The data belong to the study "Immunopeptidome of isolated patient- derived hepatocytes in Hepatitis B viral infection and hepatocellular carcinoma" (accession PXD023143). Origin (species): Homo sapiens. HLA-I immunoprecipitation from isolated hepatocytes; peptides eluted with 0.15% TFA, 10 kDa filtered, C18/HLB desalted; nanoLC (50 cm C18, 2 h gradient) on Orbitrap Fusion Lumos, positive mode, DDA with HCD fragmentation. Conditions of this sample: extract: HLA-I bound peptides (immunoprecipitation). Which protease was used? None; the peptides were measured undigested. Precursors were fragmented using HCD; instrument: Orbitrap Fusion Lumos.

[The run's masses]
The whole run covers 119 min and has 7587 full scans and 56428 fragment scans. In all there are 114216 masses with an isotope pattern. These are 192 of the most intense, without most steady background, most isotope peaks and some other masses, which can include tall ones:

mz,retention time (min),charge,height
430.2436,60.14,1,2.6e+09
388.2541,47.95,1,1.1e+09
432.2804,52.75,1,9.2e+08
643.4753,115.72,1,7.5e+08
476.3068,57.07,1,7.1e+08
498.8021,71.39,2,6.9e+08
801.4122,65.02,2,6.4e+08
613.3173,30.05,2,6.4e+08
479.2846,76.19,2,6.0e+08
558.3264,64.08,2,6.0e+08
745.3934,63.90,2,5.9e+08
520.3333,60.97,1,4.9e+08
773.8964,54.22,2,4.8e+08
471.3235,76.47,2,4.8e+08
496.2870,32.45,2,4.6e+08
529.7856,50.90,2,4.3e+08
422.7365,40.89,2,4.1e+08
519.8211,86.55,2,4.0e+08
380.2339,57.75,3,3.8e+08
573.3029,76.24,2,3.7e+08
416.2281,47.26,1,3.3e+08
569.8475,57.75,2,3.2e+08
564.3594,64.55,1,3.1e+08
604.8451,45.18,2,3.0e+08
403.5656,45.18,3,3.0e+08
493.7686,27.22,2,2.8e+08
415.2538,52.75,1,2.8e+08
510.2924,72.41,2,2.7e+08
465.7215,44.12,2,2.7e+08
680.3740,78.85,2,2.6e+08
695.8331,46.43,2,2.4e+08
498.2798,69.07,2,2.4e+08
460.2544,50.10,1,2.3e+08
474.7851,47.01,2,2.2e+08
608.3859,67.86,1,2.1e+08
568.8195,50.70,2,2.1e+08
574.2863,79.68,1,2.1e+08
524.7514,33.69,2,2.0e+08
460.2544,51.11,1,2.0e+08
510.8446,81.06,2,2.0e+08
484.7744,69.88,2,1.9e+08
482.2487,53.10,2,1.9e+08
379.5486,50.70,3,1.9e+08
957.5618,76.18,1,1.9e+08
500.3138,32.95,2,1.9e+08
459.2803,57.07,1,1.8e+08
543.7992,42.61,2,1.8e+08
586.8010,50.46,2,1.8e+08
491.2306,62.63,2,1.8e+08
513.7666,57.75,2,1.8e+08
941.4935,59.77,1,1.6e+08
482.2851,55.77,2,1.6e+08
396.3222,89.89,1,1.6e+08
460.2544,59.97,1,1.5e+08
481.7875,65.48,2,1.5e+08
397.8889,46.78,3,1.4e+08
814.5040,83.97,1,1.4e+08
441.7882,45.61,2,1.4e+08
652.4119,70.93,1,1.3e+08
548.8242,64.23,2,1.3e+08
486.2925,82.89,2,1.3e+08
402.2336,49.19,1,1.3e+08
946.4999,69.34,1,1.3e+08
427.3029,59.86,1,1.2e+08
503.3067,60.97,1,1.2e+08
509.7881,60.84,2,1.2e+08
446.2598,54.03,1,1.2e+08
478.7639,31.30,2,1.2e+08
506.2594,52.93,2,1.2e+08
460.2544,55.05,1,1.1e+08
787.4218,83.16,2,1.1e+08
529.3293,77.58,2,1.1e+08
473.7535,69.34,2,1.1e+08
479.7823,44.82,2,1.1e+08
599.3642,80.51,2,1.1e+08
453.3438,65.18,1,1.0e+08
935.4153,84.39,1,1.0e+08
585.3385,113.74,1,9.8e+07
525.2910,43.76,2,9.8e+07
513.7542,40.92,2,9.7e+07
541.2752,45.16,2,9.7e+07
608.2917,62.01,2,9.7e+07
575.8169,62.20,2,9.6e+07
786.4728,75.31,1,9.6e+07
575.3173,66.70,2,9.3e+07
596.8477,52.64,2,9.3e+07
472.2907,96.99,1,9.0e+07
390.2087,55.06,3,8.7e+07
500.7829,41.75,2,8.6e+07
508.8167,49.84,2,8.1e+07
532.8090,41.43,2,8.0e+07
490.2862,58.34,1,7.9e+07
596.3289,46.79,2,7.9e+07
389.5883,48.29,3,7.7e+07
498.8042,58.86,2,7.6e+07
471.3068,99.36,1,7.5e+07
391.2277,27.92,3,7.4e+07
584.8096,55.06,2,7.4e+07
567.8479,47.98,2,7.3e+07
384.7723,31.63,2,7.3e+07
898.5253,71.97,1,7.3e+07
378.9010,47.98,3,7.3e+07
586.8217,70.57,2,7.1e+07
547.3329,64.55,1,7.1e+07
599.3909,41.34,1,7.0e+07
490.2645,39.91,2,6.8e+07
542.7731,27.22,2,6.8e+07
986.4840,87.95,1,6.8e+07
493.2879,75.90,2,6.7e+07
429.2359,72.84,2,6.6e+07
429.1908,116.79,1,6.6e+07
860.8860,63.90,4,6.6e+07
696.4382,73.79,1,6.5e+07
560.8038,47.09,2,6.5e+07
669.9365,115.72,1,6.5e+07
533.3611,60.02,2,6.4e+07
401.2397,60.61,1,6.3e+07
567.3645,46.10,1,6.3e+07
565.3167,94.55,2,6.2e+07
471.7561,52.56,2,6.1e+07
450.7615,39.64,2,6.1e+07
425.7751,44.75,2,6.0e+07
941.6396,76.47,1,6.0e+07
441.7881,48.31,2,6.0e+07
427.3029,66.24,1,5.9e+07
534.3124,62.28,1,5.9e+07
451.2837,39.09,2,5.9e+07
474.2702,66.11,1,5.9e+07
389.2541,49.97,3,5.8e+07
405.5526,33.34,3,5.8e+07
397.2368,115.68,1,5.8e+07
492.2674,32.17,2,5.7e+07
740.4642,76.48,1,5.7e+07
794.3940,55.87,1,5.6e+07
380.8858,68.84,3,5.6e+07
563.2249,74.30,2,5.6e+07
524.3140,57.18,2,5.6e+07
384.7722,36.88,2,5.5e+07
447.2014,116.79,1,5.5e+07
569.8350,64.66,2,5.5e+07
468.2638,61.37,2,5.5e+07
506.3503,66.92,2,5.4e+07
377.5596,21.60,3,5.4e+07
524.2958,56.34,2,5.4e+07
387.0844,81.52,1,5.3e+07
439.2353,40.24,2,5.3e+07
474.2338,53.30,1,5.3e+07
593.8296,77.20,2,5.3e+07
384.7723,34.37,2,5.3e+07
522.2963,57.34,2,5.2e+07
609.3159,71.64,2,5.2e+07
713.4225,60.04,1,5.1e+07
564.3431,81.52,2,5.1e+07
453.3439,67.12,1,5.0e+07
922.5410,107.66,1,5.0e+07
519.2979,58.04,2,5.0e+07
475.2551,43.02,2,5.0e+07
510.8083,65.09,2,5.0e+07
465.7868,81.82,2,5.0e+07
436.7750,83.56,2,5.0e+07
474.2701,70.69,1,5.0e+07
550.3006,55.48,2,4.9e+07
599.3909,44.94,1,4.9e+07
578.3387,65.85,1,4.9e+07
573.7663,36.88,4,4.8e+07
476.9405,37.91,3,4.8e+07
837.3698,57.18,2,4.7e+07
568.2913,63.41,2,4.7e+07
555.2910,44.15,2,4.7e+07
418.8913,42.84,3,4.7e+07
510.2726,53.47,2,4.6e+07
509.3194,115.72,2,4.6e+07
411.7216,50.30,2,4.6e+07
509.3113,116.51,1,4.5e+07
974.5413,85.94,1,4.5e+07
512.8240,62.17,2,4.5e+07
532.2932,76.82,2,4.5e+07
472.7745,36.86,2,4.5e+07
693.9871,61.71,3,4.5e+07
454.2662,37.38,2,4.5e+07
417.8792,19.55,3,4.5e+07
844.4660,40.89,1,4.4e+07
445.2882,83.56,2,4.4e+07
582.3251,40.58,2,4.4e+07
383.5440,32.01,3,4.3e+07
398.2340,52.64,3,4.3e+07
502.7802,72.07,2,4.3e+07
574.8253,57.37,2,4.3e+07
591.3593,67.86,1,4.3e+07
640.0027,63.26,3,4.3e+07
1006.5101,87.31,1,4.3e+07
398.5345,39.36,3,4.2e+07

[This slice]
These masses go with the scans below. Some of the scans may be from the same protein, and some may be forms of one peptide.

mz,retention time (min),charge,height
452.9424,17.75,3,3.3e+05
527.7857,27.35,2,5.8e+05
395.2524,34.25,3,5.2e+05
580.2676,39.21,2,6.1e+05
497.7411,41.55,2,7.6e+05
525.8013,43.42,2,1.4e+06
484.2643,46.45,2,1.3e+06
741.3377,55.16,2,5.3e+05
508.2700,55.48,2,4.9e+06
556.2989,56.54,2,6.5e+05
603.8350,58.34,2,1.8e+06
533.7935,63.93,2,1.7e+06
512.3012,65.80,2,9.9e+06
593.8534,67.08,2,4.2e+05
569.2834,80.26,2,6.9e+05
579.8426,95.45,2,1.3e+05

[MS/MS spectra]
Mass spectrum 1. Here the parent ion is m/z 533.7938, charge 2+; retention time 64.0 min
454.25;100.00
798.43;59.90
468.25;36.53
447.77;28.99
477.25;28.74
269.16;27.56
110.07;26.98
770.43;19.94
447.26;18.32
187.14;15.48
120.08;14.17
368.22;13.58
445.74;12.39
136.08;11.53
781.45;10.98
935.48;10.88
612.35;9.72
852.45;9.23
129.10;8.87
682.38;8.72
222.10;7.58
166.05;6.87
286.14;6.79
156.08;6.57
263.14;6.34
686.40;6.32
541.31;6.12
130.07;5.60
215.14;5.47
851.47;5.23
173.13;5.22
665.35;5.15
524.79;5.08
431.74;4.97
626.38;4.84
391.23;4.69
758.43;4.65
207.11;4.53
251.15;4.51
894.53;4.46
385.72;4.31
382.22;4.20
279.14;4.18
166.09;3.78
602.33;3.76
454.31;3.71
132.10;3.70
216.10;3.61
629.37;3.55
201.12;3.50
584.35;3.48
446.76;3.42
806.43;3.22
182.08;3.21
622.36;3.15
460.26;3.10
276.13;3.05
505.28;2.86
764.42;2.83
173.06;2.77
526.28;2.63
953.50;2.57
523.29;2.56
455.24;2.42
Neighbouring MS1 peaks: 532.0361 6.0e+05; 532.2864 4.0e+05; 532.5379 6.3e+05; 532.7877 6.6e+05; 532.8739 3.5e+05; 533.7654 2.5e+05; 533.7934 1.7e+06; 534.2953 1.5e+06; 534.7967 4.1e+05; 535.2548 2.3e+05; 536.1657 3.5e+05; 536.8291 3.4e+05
Fragment assignments:
132.10	y1 +L
269.16	y2 +H
455.24	y3 +W
526.28	y4 +A
682.38	y5 +R
781.45	y6 +V
391.23	y6(2+)
894.53	y7 +L
447.77	y7(2+)
505.28	y8(2+) +D
173.06	b2 +GD
286.14	b3 +L
541.31	b5 +VR
612.35	b6 +A
798.43	b7 +W
935.48	b8 +H
468.25	b8(2+)
251.15	y2-H2O
665.35	y5-NH3
764.42	y6-NH3
584.35	a6
770.43	a7
524.79	prec-H2O(2+)
110.07	Imm-H
Shortlist:
  GDLVRAWHL (confidence 0.99)
Source protein: NADPH oxidase activator 1 (NOXA1, Q86UR1)

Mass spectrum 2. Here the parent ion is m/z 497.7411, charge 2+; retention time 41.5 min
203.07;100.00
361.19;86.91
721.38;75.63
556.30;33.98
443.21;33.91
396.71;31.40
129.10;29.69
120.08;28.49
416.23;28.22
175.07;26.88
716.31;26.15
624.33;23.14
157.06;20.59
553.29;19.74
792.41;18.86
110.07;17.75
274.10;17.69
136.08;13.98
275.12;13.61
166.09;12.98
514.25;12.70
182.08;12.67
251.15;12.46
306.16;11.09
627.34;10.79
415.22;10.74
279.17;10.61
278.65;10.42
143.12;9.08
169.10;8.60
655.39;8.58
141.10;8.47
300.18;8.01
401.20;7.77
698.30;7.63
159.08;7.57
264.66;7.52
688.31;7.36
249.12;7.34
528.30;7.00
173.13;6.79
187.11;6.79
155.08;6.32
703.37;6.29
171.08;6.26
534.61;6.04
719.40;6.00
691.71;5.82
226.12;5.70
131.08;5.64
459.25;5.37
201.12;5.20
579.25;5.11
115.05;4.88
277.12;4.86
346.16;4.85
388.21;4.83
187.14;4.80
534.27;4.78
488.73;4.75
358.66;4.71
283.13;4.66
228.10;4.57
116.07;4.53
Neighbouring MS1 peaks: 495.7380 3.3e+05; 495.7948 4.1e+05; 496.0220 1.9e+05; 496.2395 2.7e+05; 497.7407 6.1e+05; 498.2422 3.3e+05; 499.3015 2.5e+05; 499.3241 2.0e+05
Fragment assignments:
166.09	y1 +F
279.17	y2 +L
416.23	y3 +H
553.29	y4 +H
624.33	y5 +A
721.38	y6 +P
361.19	y6(2+)
792.41	y7 +A
396.71	y7(2+)
203.07	b2 +SD
274.10	b3 +A
579.25	b6 +PAH
716.31	b7 +H
358.66	b7(2+)
698.30	b7-H2O
175.07	a2
688.31	a7
488.73	prec-H2O(2+)
141.10	int. AP-CO
169.10	int. AP
251.15	int. HL
275.12	int. HH
306.16	int. PAH
346.16	int. AHH
388.21	int. HHL
443.21	int. PAHH
459.25	int. AHHL
556.30	int. PAHHL
110.07	Imm-H
120.08	Imm-F
Shortlist:
  SDAPAHHLF (confidence 0.99)
Source protein: RNA cytidine acetyltransferase (NAT10, Q9H0A0)

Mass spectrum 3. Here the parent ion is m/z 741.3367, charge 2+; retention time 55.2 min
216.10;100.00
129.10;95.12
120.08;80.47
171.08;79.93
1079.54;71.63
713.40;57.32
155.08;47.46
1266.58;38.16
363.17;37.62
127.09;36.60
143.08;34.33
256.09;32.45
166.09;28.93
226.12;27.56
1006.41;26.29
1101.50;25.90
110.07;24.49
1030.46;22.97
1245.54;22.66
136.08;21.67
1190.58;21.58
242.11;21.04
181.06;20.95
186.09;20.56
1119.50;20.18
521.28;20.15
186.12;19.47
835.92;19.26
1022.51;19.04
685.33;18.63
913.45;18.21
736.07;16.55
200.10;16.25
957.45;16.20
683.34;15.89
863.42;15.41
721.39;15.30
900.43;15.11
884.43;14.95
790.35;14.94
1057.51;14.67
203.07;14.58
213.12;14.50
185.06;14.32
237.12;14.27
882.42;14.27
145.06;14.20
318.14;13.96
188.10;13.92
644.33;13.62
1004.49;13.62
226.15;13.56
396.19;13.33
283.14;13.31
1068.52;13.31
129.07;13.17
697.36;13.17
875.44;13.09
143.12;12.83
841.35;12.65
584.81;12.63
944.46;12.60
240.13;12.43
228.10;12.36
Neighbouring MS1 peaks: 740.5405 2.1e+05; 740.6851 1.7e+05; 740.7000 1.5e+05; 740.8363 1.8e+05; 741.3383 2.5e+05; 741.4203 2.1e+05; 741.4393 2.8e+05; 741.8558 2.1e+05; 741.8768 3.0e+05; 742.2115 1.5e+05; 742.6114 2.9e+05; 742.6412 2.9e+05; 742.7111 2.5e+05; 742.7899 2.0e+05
Fragment assignments:
166.09	y1 +F
237.12	y2 +A
790.35	y8
1006.41	y10 +SE
1119.50	y11 +L
1266.58	y12 +F
216.10	b2 +SQ
363.17	b3 +F
900.43	b8
957.45	b9 +G
1245.54	b12 +SSN
1101.50	y11-H2O
882.42	b8-H2O
188.10	a2
110.07	Imm-H
120.08	Imm-F
Shortlist:
  SQFLSEHAGSSNAF (confidence 0.99)
Source protein: Insulin-degrading enzyme (IDE, P14735)

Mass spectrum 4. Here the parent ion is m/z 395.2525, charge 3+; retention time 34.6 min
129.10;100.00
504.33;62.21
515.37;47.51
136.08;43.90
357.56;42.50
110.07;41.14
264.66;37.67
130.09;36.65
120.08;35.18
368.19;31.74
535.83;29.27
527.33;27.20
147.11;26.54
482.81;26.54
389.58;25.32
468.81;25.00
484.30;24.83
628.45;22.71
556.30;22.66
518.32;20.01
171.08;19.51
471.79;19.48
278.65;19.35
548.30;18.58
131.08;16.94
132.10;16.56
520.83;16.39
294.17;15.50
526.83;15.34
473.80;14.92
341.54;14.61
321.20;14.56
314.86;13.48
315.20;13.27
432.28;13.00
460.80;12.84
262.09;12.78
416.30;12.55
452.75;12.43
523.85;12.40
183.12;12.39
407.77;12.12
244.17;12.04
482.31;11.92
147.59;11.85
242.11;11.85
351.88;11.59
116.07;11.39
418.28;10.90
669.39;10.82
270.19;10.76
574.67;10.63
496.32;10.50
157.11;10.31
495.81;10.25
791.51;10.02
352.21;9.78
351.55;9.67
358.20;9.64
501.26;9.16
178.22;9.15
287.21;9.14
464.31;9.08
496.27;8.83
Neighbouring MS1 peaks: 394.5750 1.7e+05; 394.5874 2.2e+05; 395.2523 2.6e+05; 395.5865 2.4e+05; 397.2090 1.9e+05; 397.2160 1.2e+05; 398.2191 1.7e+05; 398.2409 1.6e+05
Fragment assignments:
132.10	y1 +L
416.30	y3 +RK
515.37	y4 +V
628.45	y5 +L
791.51	y6 +Y
523.85	y8(2+) +RV
294.17	b2 +HR
147.59	b2(2+)
556.30	b4 +VY
278.65	b4(2+)
669.39	b5 +L
526.83	b8(2+) +VRK
389.58	prec-NH3(3+)
110.07	Imm-H
136.08	Imm-Y
Shortlist:
  HRVYLVRKL (confidence 0.99)
Source protein: E3 ubiquitin-protein ligase RNF213 (RNF213, Q63HN8)

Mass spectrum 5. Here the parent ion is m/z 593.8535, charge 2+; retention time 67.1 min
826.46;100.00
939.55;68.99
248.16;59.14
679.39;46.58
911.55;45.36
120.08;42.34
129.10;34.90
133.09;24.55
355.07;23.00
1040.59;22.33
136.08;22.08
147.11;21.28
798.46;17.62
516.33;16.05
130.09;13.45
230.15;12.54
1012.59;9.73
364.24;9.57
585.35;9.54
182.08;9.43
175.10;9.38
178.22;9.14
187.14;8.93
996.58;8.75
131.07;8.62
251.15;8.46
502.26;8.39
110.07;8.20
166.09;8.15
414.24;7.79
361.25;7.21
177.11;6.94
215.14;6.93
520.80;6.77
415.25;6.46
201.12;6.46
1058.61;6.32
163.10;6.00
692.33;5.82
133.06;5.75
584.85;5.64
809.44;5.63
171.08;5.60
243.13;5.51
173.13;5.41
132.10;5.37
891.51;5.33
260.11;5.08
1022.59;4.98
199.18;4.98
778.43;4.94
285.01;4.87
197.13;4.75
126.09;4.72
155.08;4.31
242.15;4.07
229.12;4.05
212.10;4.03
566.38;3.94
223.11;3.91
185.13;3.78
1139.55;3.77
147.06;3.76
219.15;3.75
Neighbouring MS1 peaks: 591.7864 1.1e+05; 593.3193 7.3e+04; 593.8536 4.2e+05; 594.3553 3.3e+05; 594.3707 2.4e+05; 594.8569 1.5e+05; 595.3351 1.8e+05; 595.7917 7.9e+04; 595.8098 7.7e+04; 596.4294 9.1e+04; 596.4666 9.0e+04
Fragment assignments:
147.11	y1 +K
248.16	y2 +T
361.25	y3 +I
516.33	b4
679.39	b5 +Y
826.46	b6 +F
939.55	b7 +I
1040.59	b8 +T
520.80	b8(2+)
129.10	y1-H2O
130.09	y1-NH3
230.15	y2-H2O
1012.59	y8-H2O
809.44	b6-NH3
1022.59	b8-H2O
798.46	a6
911.55	a7
584.85	prec-H2O(2+)
187.14	int. IT-CO
197.13	int. IT-H2O
215.14	int. IT
120.08	Imm-F
136.08	Imm-Y
Shortlist:
  RIFVYFITK (confidence 0.99)
Source protein: E3 ubiquitin-protein ligase RNF213 (RNF213, Q63HN8)

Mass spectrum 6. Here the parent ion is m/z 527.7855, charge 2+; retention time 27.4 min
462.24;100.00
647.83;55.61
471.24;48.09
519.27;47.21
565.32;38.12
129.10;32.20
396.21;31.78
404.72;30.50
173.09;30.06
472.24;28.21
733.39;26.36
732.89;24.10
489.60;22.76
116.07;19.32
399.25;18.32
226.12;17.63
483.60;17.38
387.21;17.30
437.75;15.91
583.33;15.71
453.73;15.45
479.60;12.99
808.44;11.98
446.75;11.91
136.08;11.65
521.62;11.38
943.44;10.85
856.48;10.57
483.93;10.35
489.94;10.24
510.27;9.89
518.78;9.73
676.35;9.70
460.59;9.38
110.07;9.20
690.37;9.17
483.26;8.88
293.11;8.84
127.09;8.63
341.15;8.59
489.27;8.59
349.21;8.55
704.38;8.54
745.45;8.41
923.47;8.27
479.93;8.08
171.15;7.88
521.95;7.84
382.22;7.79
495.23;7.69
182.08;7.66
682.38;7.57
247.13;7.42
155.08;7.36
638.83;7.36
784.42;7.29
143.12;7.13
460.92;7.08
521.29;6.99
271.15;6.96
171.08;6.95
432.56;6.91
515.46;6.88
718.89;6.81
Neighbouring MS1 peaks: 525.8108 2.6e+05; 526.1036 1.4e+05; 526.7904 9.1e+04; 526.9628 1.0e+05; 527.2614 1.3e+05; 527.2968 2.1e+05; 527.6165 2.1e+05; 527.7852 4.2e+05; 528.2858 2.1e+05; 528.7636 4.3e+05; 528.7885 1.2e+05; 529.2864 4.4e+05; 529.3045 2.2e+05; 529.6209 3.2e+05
Fragment assignments:
247.13	y2 +DI
472.24	y4 +PQ
784.42	y7 +KPS
271.15	b2 +NR
399.25	b3 +K
583.33	b5 +PS
808.44	b7 +PQ
404.72	b7(2+)
923.47	b8 +D
462.24	b8(2+)
382.22	b3-NH3
565.32	b5-H2O
396.21	b7-NH3(2+)
453.73	b8-NH3(2+)
518.78	prec-H2O(2+)
519.27	prec-NH3(2+)
341.15	int. PQD
Shortlist:
  NRKPSPQDI (confidence 0.99)
Source protein: E3 ubiquitin-protein ligase RNF213 (RNF213, Q63HN8)

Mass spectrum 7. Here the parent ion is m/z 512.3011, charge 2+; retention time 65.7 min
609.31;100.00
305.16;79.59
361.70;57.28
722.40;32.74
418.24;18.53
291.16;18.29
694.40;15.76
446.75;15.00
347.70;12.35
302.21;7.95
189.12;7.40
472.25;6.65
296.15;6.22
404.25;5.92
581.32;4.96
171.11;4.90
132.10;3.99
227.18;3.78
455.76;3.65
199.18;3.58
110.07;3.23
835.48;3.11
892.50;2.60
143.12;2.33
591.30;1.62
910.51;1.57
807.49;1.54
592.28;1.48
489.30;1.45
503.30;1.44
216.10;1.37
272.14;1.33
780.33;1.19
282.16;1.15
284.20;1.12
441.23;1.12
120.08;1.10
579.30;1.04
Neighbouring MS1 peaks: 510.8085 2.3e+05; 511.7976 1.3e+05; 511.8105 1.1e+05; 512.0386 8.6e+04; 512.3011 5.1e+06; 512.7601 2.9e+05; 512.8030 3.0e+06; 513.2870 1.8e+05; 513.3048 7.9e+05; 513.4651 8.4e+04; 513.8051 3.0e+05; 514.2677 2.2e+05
Fragment assignments:
132.10	y1 +I
189.12	y2 +G
302.21	y3 +L
272.14	b2 +RD
472.25	b4 +LS
609.31	b5 +H
305.16	b5(2+)
722.40	b6 +I
361.70	b6(2+)
835.48	b7 +L
418.24	b7(2+)
892.50	b8 +G
446.75	b8(2+)
171.11	y2-H2O
284.20	y3-H2O
591.30	b5-H2O
592.28	b5-NH3
296.15	b5-H2O(2+)
581.32	a5
694.40	a6
807.49	a7
503.30	prec-H2O(2+)
199.18	int. IL-CO
227.18	int. IL
110.07	Imm-H
Shortlist:
  RDLSHILGI (confidence 0.99)
Source protein: E3 ubiquitin-protein ligase RNF213 (RNF213, Q63HN8)

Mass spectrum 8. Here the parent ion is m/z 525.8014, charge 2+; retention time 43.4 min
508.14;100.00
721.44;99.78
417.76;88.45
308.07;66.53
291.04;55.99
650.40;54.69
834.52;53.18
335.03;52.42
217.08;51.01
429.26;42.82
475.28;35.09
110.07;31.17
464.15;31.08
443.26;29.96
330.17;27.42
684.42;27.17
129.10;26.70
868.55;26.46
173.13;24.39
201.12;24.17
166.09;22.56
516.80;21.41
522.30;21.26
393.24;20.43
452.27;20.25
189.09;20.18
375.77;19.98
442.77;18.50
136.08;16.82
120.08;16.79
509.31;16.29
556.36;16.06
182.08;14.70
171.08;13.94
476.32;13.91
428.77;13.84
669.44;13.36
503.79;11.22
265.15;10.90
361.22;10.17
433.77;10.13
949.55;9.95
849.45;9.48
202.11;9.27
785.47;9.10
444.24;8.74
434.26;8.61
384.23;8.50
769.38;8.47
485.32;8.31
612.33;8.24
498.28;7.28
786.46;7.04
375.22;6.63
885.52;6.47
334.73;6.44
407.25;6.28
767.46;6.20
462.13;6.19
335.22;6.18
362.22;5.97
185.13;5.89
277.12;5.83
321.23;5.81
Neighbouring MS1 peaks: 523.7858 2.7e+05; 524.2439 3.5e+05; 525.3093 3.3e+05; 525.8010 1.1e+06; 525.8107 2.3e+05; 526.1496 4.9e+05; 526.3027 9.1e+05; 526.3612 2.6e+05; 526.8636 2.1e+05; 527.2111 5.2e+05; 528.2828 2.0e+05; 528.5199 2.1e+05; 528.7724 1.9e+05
Fragment assignments:
166.09	y1 +F
265.15	y2 +V
522.30	y4 +RT
650.40	y5 +K
721.44	y6 +A
361.22	y6(2+)
834.52	y7 +L
417.76	y7(2+)
949.55	y8 +D
475.28	y8(2+)
217.08	b2 +TD
330.17	b3 +L
885.52	b8
443.26	b8(2+)
434.26	b8-H2O(2+)
189.09	a2
516.80	prec-H2O(2+)
173.13	int. TV-CO
185.13	int. LA
201.12	int. TV
485.32	int. KRTV
120.08	Imm-F
Shortlist:
  TDLAKRTVF (confidence 0.99)
Source protein: E3 ubiquitin-protein ligase MYCBP2 (MYCBP2, O75592)

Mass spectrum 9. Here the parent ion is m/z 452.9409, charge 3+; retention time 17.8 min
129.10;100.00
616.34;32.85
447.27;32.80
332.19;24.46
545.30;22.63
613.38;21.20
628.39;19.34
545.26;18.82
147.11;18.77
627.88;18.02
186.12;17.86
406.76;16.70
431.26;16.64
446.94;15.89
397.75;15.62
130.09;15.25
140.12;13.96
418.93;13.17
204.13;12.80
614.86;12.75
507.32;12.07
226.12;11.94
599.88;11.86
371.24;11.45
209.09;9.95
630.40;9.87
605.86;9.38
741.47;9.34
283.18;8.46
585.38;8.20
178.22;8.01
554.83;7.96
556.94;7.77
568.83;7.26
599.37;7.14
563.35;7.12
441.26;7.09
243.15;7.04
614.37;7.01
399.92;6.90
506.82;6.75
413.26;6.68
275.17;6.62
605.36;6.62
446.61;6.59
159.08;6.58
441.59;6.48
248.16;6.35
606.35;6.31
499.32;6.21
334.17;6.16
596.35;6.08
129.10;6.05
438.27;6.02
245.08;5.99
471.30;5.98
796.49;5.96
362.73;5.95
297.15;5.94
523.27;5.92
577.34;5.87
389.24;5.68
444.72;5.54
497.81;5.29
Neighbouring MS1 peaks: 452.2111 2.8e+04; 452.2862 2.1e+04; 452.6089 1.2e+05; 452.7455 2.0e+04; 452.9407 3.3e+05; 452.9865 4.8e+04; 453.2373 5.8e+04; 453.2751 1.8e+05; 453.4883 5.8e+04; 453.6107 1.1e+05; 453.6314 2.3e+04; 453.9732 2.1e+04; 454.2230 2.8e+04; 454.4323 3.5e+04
Fragment assignments:
147.11	y1 +K
204.13	y2 +G
275.17	y3 +A
332.19	y4 +G
431.26	y5 +V
545.30	y6 +N
616.34	y7 +A
614.86	y13(2+)
613.38	b6
741.47	b7 +K
371.24	b7(2+)
406.76	b8(2+) +A
577.34	b12(2+)
605.86	b13(2+) +G
129.10	y1-H2O
130.09	y1-NH3
186.12	y2-H2O
606.35	y13-NH3(2+)
596.35	b6-NH3
362.73	b7-NH3(2+)
397.75	b8-H2O(2+)
568.83	b12-NH3(2+)
585.38	a6
446.94	prec-H2O(3+)
447.27	prec-NH3(3+)
159.08	int. GT
Shortlist:
  KVRGTAKANVGAGK (confidence 0.99)
Source protein: Small ribosomal subunit protein eS24 (RPS24, P62847)

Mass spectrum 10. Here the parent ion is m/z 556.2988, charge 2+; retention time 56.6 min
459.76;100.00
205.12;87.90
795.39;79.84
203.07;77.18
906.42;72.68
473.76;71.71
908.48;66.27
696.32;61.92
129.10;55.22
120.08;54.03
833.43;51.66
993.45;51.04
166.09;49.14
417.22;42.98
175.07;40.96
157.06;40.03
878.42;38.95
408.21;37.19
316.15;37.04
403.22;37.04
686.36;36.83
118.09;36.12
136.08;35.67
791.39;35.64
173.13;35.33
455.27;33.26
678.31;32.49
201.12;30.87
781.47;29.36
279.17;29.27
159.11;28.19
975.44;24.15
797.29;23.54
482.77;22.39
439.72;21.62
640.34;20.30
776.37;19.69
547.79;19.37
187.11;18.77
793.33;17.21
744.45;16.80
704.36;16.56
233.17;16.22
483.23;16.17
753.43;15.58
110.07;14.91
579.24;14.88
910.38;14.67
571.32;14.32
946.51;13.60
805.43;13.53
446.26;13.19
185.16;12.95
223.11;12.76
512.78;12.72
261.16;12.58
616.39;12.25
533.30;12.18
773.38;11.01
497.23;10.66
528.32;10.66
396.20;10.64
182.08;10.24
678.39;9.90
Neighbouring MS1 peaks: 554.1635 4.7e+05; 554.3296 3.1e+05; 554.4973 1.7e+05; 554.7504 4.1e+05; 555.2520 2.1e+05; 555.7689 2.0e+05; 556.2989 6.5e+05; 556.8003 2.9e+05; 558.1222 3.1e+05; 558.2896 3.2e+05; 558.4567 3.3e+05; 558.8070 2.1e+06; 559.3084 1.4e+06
Fragment assignments:
166.09	y1 +F
279.17	y2 +L
781.47	y6
455.27	y7(2+) +Q
512.78	y8(2+) +D
203.07	b2 +SD
686.36	b6
833.43	b7 +F
417.22	b7(2+)
946.51	b8 +L
473.76	b8(2+)
261.16	y2-H2O
408.21	b7-H2O(2+)
175.07	a2
805.43	a7
547.79	prec-NH3(2+)
120.08	Imm-F
Shortlist:
  SDQARKFLF (confidence 0.99)
Source protein: Disco-interacting protein 2 homolog A (DIP2A, Q14689)

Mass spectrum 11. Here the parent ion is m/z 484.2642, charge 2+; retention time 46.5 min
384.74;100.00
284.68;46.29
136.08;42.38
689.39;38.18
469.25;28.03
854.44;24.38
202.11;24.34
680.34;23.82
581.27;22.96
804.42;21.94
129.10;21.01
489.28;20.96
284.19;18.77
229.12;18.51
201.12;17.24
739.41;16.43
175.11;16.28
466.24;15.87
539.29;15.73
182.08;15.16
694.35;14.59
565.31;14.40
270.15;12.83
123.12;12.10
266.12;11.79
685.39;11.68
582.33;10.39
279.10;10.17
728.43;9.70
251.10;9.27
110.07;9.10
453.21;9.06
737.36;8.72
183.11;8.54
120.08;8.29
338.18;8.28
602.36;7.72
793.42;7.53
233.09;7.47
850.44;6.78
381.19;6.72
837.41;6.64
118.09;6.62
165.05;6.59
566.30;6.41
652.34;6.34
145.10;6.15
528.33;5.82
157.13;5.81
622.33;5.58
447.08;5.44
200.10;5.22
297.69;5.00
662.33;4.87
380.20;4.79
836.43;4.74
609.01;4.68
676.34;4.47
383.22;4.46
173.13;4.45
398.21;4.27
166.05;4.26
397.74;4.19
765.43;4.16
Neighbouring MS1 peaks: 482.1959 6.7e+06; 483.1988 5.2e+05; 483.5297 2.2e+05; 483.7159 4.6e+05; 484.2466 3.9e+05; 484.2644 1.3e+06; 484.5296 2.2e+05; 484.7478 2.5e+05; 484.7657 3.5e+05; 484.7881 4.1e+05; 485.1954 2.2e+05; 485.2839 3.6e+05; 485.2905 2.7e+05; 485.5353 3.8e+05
Fragment assignments:
118.09	y1 +V
175.11	y2 +G
539.29	y5 +HQV
739.41	y7 +SI
854.44	y8 +D
229.12	b2 +ID
566.30	b5 +SIH
694.35	b6 +Q
793.42	b7 +V
850.44	b8 +G
836.43	y8-H2O
837.41	y8-NH3
676.34	b6-H2O
201.12	a2
765.43	a7
338.18	int. SIH
453.21	int. DSIH
466.24	int. SIHQ
110.07	Imm-H
Shortlist:
  IDSIHQVGV (confidence 0.99)
Source protein: Disco-interacting protein 2 homolog A (DIP2A, Q14689) (or a close relative)

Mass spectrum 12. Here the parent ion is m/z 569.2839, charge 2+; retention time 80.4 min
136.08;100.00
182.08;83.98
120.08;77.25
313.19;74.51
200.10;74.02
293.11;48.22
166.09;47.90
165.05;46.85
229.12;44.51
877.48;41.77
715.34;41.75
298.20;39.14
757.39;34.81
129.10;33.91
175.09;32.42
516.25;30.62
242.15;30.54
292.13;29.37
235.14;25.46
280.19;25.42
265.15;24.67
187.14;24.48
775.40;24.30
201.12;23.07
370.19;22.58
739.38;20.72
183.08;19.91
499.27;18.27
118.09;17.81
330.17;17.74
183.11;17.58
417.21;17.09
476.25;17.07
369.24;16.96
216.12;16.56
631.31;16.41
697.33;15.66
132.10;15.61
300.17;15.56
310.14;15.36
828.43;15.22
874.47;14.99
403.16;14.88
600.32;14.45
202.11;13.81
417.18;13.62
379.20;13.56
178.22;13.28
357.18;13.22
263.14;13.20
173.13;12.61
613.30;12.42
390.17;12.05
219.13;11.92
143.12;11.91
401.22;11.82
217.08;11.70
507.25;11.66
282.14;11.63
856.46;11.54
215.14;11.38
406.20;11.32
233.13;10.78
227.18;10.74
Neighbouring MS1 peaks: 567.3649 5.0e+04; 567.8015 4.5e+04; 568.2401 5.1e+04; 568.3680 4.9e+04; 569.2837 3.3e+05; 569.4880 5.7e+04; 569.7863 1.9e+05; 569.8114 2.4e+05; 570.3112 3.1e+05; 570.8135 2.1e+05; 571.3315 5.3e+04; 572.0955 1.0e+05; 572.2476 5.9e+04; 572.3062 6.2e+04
Fragment assignments:
182.08	y1 +Y
310.14	y2 +Q
200.10	b2 +AQ
313.19	b3 +L
499.27	b4 +W
600.32	b5 +T
715.34	b6 +D
828.43	b7 +L
292.13	y2-H2O
293.11	y2-NH3
406.20	y3-NH3
183.08	b2-NH3
697.33	b6-H2O
330.17	int. TDL
357.18	int. DLQ
401.22	int. LWT
403.16	int. WTD
516.25	int. LWTD
136.08	Imm-Y
Shortlist:
  AQLWTDLQY (confidence 0.99)
Source protein: E3 ubiquitin-protein ligase RNF213 (RNF213, Q63HN8)

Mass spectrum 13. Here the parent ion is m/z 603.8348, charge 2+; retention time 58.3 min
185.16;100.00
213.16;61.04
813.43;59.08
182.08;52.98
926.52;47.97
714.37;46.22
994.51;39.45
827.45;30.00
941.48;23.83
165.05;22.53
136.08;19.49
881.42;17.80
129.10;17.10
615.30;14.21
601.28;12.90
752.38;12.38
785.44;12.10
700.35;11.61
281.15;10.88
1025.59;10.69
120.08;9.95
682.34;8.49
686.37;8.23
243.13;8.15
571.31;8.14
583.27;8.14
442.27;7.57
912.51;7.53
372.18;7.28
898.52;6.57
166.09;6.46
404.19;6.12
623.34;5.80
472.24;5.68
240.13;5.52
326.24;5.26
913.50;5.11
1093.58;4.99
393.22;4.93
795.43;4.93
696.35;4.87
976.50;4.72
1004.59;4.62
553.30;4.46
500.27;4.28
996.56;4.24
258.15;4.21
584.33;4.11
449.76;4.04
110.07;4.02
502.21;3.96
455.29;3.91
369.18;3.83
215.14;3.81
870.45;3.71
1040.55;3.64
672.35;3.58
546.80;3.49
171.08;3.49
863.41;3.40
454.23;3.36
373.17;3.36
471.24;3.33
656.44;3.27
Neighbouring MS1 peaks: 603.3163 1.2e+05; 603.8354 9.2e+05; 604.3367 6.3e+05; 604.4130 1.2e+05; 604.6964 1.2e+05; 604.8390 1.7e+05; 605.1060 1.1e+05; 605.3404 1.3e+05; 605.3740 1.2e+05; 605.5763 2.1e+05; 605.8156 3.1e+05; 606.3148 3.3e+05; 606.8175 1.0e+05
Fragment assignments:
182.08	y1 +Y
281.15	y2 +V
623.34	y5 +KDV
752.38	y6 +E
881.42	y7 +E
994.51	y8 +I
1093.58	y9 +V
213.16	b2 +IV
326.24	b3 +I
455.29	b4 +E
584.33	b5 +E
827.45	b7 +KD
926.52	b8 +V
1025.59	b9 +V
863.41	y7-H2O
976.50	y8-H2O
185.16	a2
898.52	a8
215.14	int. IE-CO
240.13	int. EK-H2O
243.13	int. IE
258.15	int. EK
372.18	int. IEE
373.17	int. EKD
442.27	int. KDVV
471.24	int. VIEE
472.24	int. EKDV
500.27	int. IEEK
502.21	int. EEKD
136.08	Imm-Y
Shortlist:
  IVIEEKDVVY (confidence 0.99)
Source protein: E3 ubiquitin-protein ligase RNF213 (RNF213, Q63HN8)

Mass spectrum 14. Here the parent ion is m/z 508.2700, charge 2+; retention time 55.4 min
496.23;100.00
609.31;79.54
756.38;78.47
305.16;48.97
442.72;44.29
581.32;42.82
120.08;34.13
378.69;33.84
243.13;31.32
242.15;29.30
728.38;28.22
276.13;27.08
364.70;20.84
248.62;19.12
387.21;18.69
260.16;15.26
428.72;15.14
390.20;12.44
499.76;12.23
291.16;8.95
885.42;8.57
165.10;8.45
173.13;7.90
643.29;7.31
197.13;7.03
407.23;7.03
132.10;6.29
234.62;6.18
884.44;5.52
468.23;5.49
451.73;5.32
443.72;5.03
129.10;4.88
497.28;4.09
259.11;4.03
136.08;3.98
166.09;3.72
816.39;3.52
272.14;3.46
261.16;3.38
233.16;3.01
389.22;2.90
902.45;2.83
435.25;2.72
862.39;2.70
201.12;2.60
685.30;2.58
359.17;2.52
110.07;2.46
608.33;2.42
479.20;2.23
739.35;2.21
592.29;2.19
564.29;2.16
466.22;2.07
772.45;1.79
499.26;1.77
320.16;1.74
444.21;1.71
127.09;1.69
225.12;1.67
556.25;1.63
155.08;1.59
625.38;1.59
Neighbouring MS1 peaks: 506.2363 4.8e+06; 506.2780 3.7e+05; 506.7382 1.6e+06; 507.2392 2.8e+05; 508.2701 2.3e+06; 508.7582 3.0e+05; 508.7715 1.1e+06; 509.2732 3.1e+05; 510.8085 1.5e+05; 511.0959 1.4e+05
Fragment assignments:
132.10	y1 +L
260.16	y2 +Q
407.23	y3 +F
272.14	b2 +RD
359.17	b3 +S
496.23	b4 +H
248.62	b4(2+)
609.31	b5 +I
305.16	b5(2+)
756.38	b6 +F
378.69	b6(2+)
884.44	b7 +Q
442.72	b7(2+)
242.15	y2-H2O
243.13	y2-NH3
389.22	y3-H2O
390.20	y3-NH3
479.20	b4-NH3
592.29	b5-NH3
739.35	b6-NH3
468.23	a4
581.32	a5
728.38	a6
499.26	prec-H2O(2+)
499.76	prec-NH3(2+)
233.16	int. IF-CO
261.16	int. IF
276.13	int. FQ
110.07	Imm-H
120.08	Imm-F
Shortlist:
  RDSHIFQL (confidence 0.99)
Source protein: E3 ubiquitin-protein ligase RNF213 (RNF213, Q63HN8)

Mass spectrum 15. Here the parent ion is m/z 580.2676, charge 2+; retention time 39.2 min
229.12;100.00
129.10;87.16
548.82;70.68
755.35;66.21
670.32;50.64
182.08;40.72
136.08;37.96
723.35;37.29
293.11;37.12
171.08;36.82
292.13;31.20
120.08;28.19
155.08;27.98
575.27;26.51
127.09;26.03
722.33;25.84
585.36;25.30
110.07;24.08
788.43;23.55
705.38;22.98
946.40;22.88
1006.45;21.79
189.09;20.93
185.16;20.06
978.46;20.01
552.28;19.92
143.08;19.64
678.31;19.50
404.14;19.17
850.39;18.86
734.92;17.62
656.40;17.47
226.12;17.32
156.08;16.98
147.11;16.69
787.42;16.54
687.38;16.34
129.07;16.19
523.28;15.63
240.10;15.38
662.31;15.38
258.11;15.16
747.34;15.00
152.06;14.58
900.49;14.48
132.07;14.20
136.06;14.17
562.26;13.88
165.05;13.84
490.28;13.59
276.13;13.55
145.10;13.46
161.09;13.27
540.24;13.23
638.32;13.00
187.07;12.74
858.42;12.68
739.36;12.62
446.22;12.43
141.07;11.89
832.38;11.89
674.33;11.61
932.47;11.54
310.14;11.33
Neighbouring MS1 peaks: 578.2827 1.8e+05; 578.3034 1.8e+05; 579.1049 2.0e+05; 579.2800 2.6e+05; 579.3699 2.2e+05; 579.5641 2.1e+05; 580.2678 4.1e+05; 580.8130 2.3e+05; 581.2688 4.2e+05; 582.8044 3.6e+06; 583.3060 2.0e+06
Fragment assignments:
182.08	y1 +Y
310.14	y2 +Q
189.09	b2 +ST
446.22	b4 +KE
575.27	b5 +E
722.33	b6 +F
850.39	b7 +Q
978.46	b8 +Q
292.13	y2-H2O
293.11	y2-NH3
171.08	b2-H2O
832.38	b7-H2O
161.09	a2
120.08	Imm-F
136.08	Imm-Y
Shortlist:
  STKEEFQQY (confidence 0.99)
Source protein: Quinone oxidoreductase (CRYZ, Q08257)

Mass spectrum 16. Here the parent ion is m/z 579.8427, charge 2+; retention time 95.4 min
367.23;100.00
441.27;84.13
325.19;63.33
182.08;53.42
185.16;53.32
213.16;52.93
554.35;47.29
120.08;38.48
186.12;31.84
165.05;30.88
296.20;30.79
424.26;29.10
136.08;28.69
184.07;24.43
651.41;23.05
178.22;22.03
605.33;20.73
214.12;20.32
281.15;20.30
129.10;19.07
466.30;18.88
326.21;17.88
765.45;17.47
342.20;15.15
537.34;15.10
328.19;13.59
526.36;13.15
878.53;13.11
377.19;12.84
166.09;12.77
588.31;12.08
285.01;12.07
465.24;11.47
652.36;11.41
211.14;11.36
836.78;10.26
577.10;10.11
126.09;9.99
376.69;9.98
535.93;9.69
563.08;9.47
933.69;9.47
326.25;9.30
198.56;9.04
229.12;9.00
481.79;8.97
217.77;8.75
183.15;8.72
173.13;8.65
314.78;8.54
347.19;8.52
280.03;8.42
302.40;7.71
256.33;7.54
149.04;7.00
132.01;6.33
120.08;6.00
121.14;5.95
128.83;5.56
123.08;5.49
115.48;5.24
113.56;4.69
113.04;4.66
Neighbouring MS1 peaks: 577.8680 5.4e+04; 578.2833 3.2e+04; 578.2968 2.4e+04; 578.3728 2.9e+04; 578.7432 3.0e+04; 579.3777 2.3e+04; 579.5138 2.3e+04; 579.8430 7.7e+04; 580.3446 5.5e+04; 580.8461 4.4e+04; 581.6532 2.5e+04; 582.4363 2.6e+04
Fragment assignments:
182.08	y1 +Y
281.15	y2 +V
605.33	y5 +PIN
213.16	b2 +IV
326.25	b3 +I
441.27	b4 +D
554.35	b5 +I
651.41	b6 +P
878.53	b8 +IN
588.31	y5-NH3
185.16	a2
526.36	a5
325.19	int. PIN
328.19	int. VID
342.20	int. IDI
424.26	int. PINV
136.08	Imm-Y
Shortlist:
  IVIDIPINVY (confidence 0.99)
Source protein: Endothelin receptor type B (EDNRB, P24530)

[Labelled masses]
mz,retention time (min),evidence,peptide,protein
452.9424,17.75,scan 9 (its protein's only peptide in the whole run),KVRGTAKANVGAGK,RPS24 (rests on one peptide)
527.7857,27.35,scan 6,NRKPSPQDI,RNF213
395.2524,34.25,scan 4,HRVYLVRKL,RNF213
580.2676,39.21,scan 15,STKEEFQQY,CRYZ
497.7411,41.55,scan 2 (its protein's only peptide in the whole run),SDAPAHHLF,NAT10 (rests on one peptide)
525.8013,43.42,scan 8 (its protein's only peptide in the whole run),TDLAKRTVF,MYCBP2 (rests on one peptide)
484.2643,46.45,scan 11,IDSIHQVGV,DIP2A (or a close relative)
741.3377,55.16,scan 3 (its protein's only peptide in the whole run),SQFLSEHAGSSNAF,IDE (rests on one peptide)
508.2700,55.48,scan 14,RDSHIFQL,RNF213
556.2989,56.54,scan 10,SDQARKFLF,DIP2A
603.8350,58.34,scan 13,IVIEEKDVVY,RNF213
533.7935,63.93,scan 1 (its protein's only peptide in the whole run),GDLVRAWHL,NOXA1 (rests on one peptide)
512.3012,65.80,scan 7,RDLSHILGI,RNF213
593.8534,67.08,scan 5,RIFVYFITK,RNF213
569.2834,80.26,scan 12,AQLWTDLQY,RNF213
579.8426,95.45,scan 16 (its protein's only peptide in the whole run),IVIDIPINVY,EDNRB (rests on one peptide)

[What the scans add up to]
- Scans 4, 5, 6, 7, 12, 13 and 14: 7 peptides of E3 ubiquitin-protein ligase RNF213 (RNF213, Q63HN8). These scans cover residues 573-581, 660-668, 1228-1235, 2971-2979, 3149-3158, 3411-3419 and 4275-4283 of its 5207 residues.
- Scans 10 and 11: 2 peptides of Disco-interacting protein 2 homolog A (DIP2A, Q14689). These scans cover residues 881-889 and 978-986 of its 1571 residues. 1 of the peptides could also come from a close relative.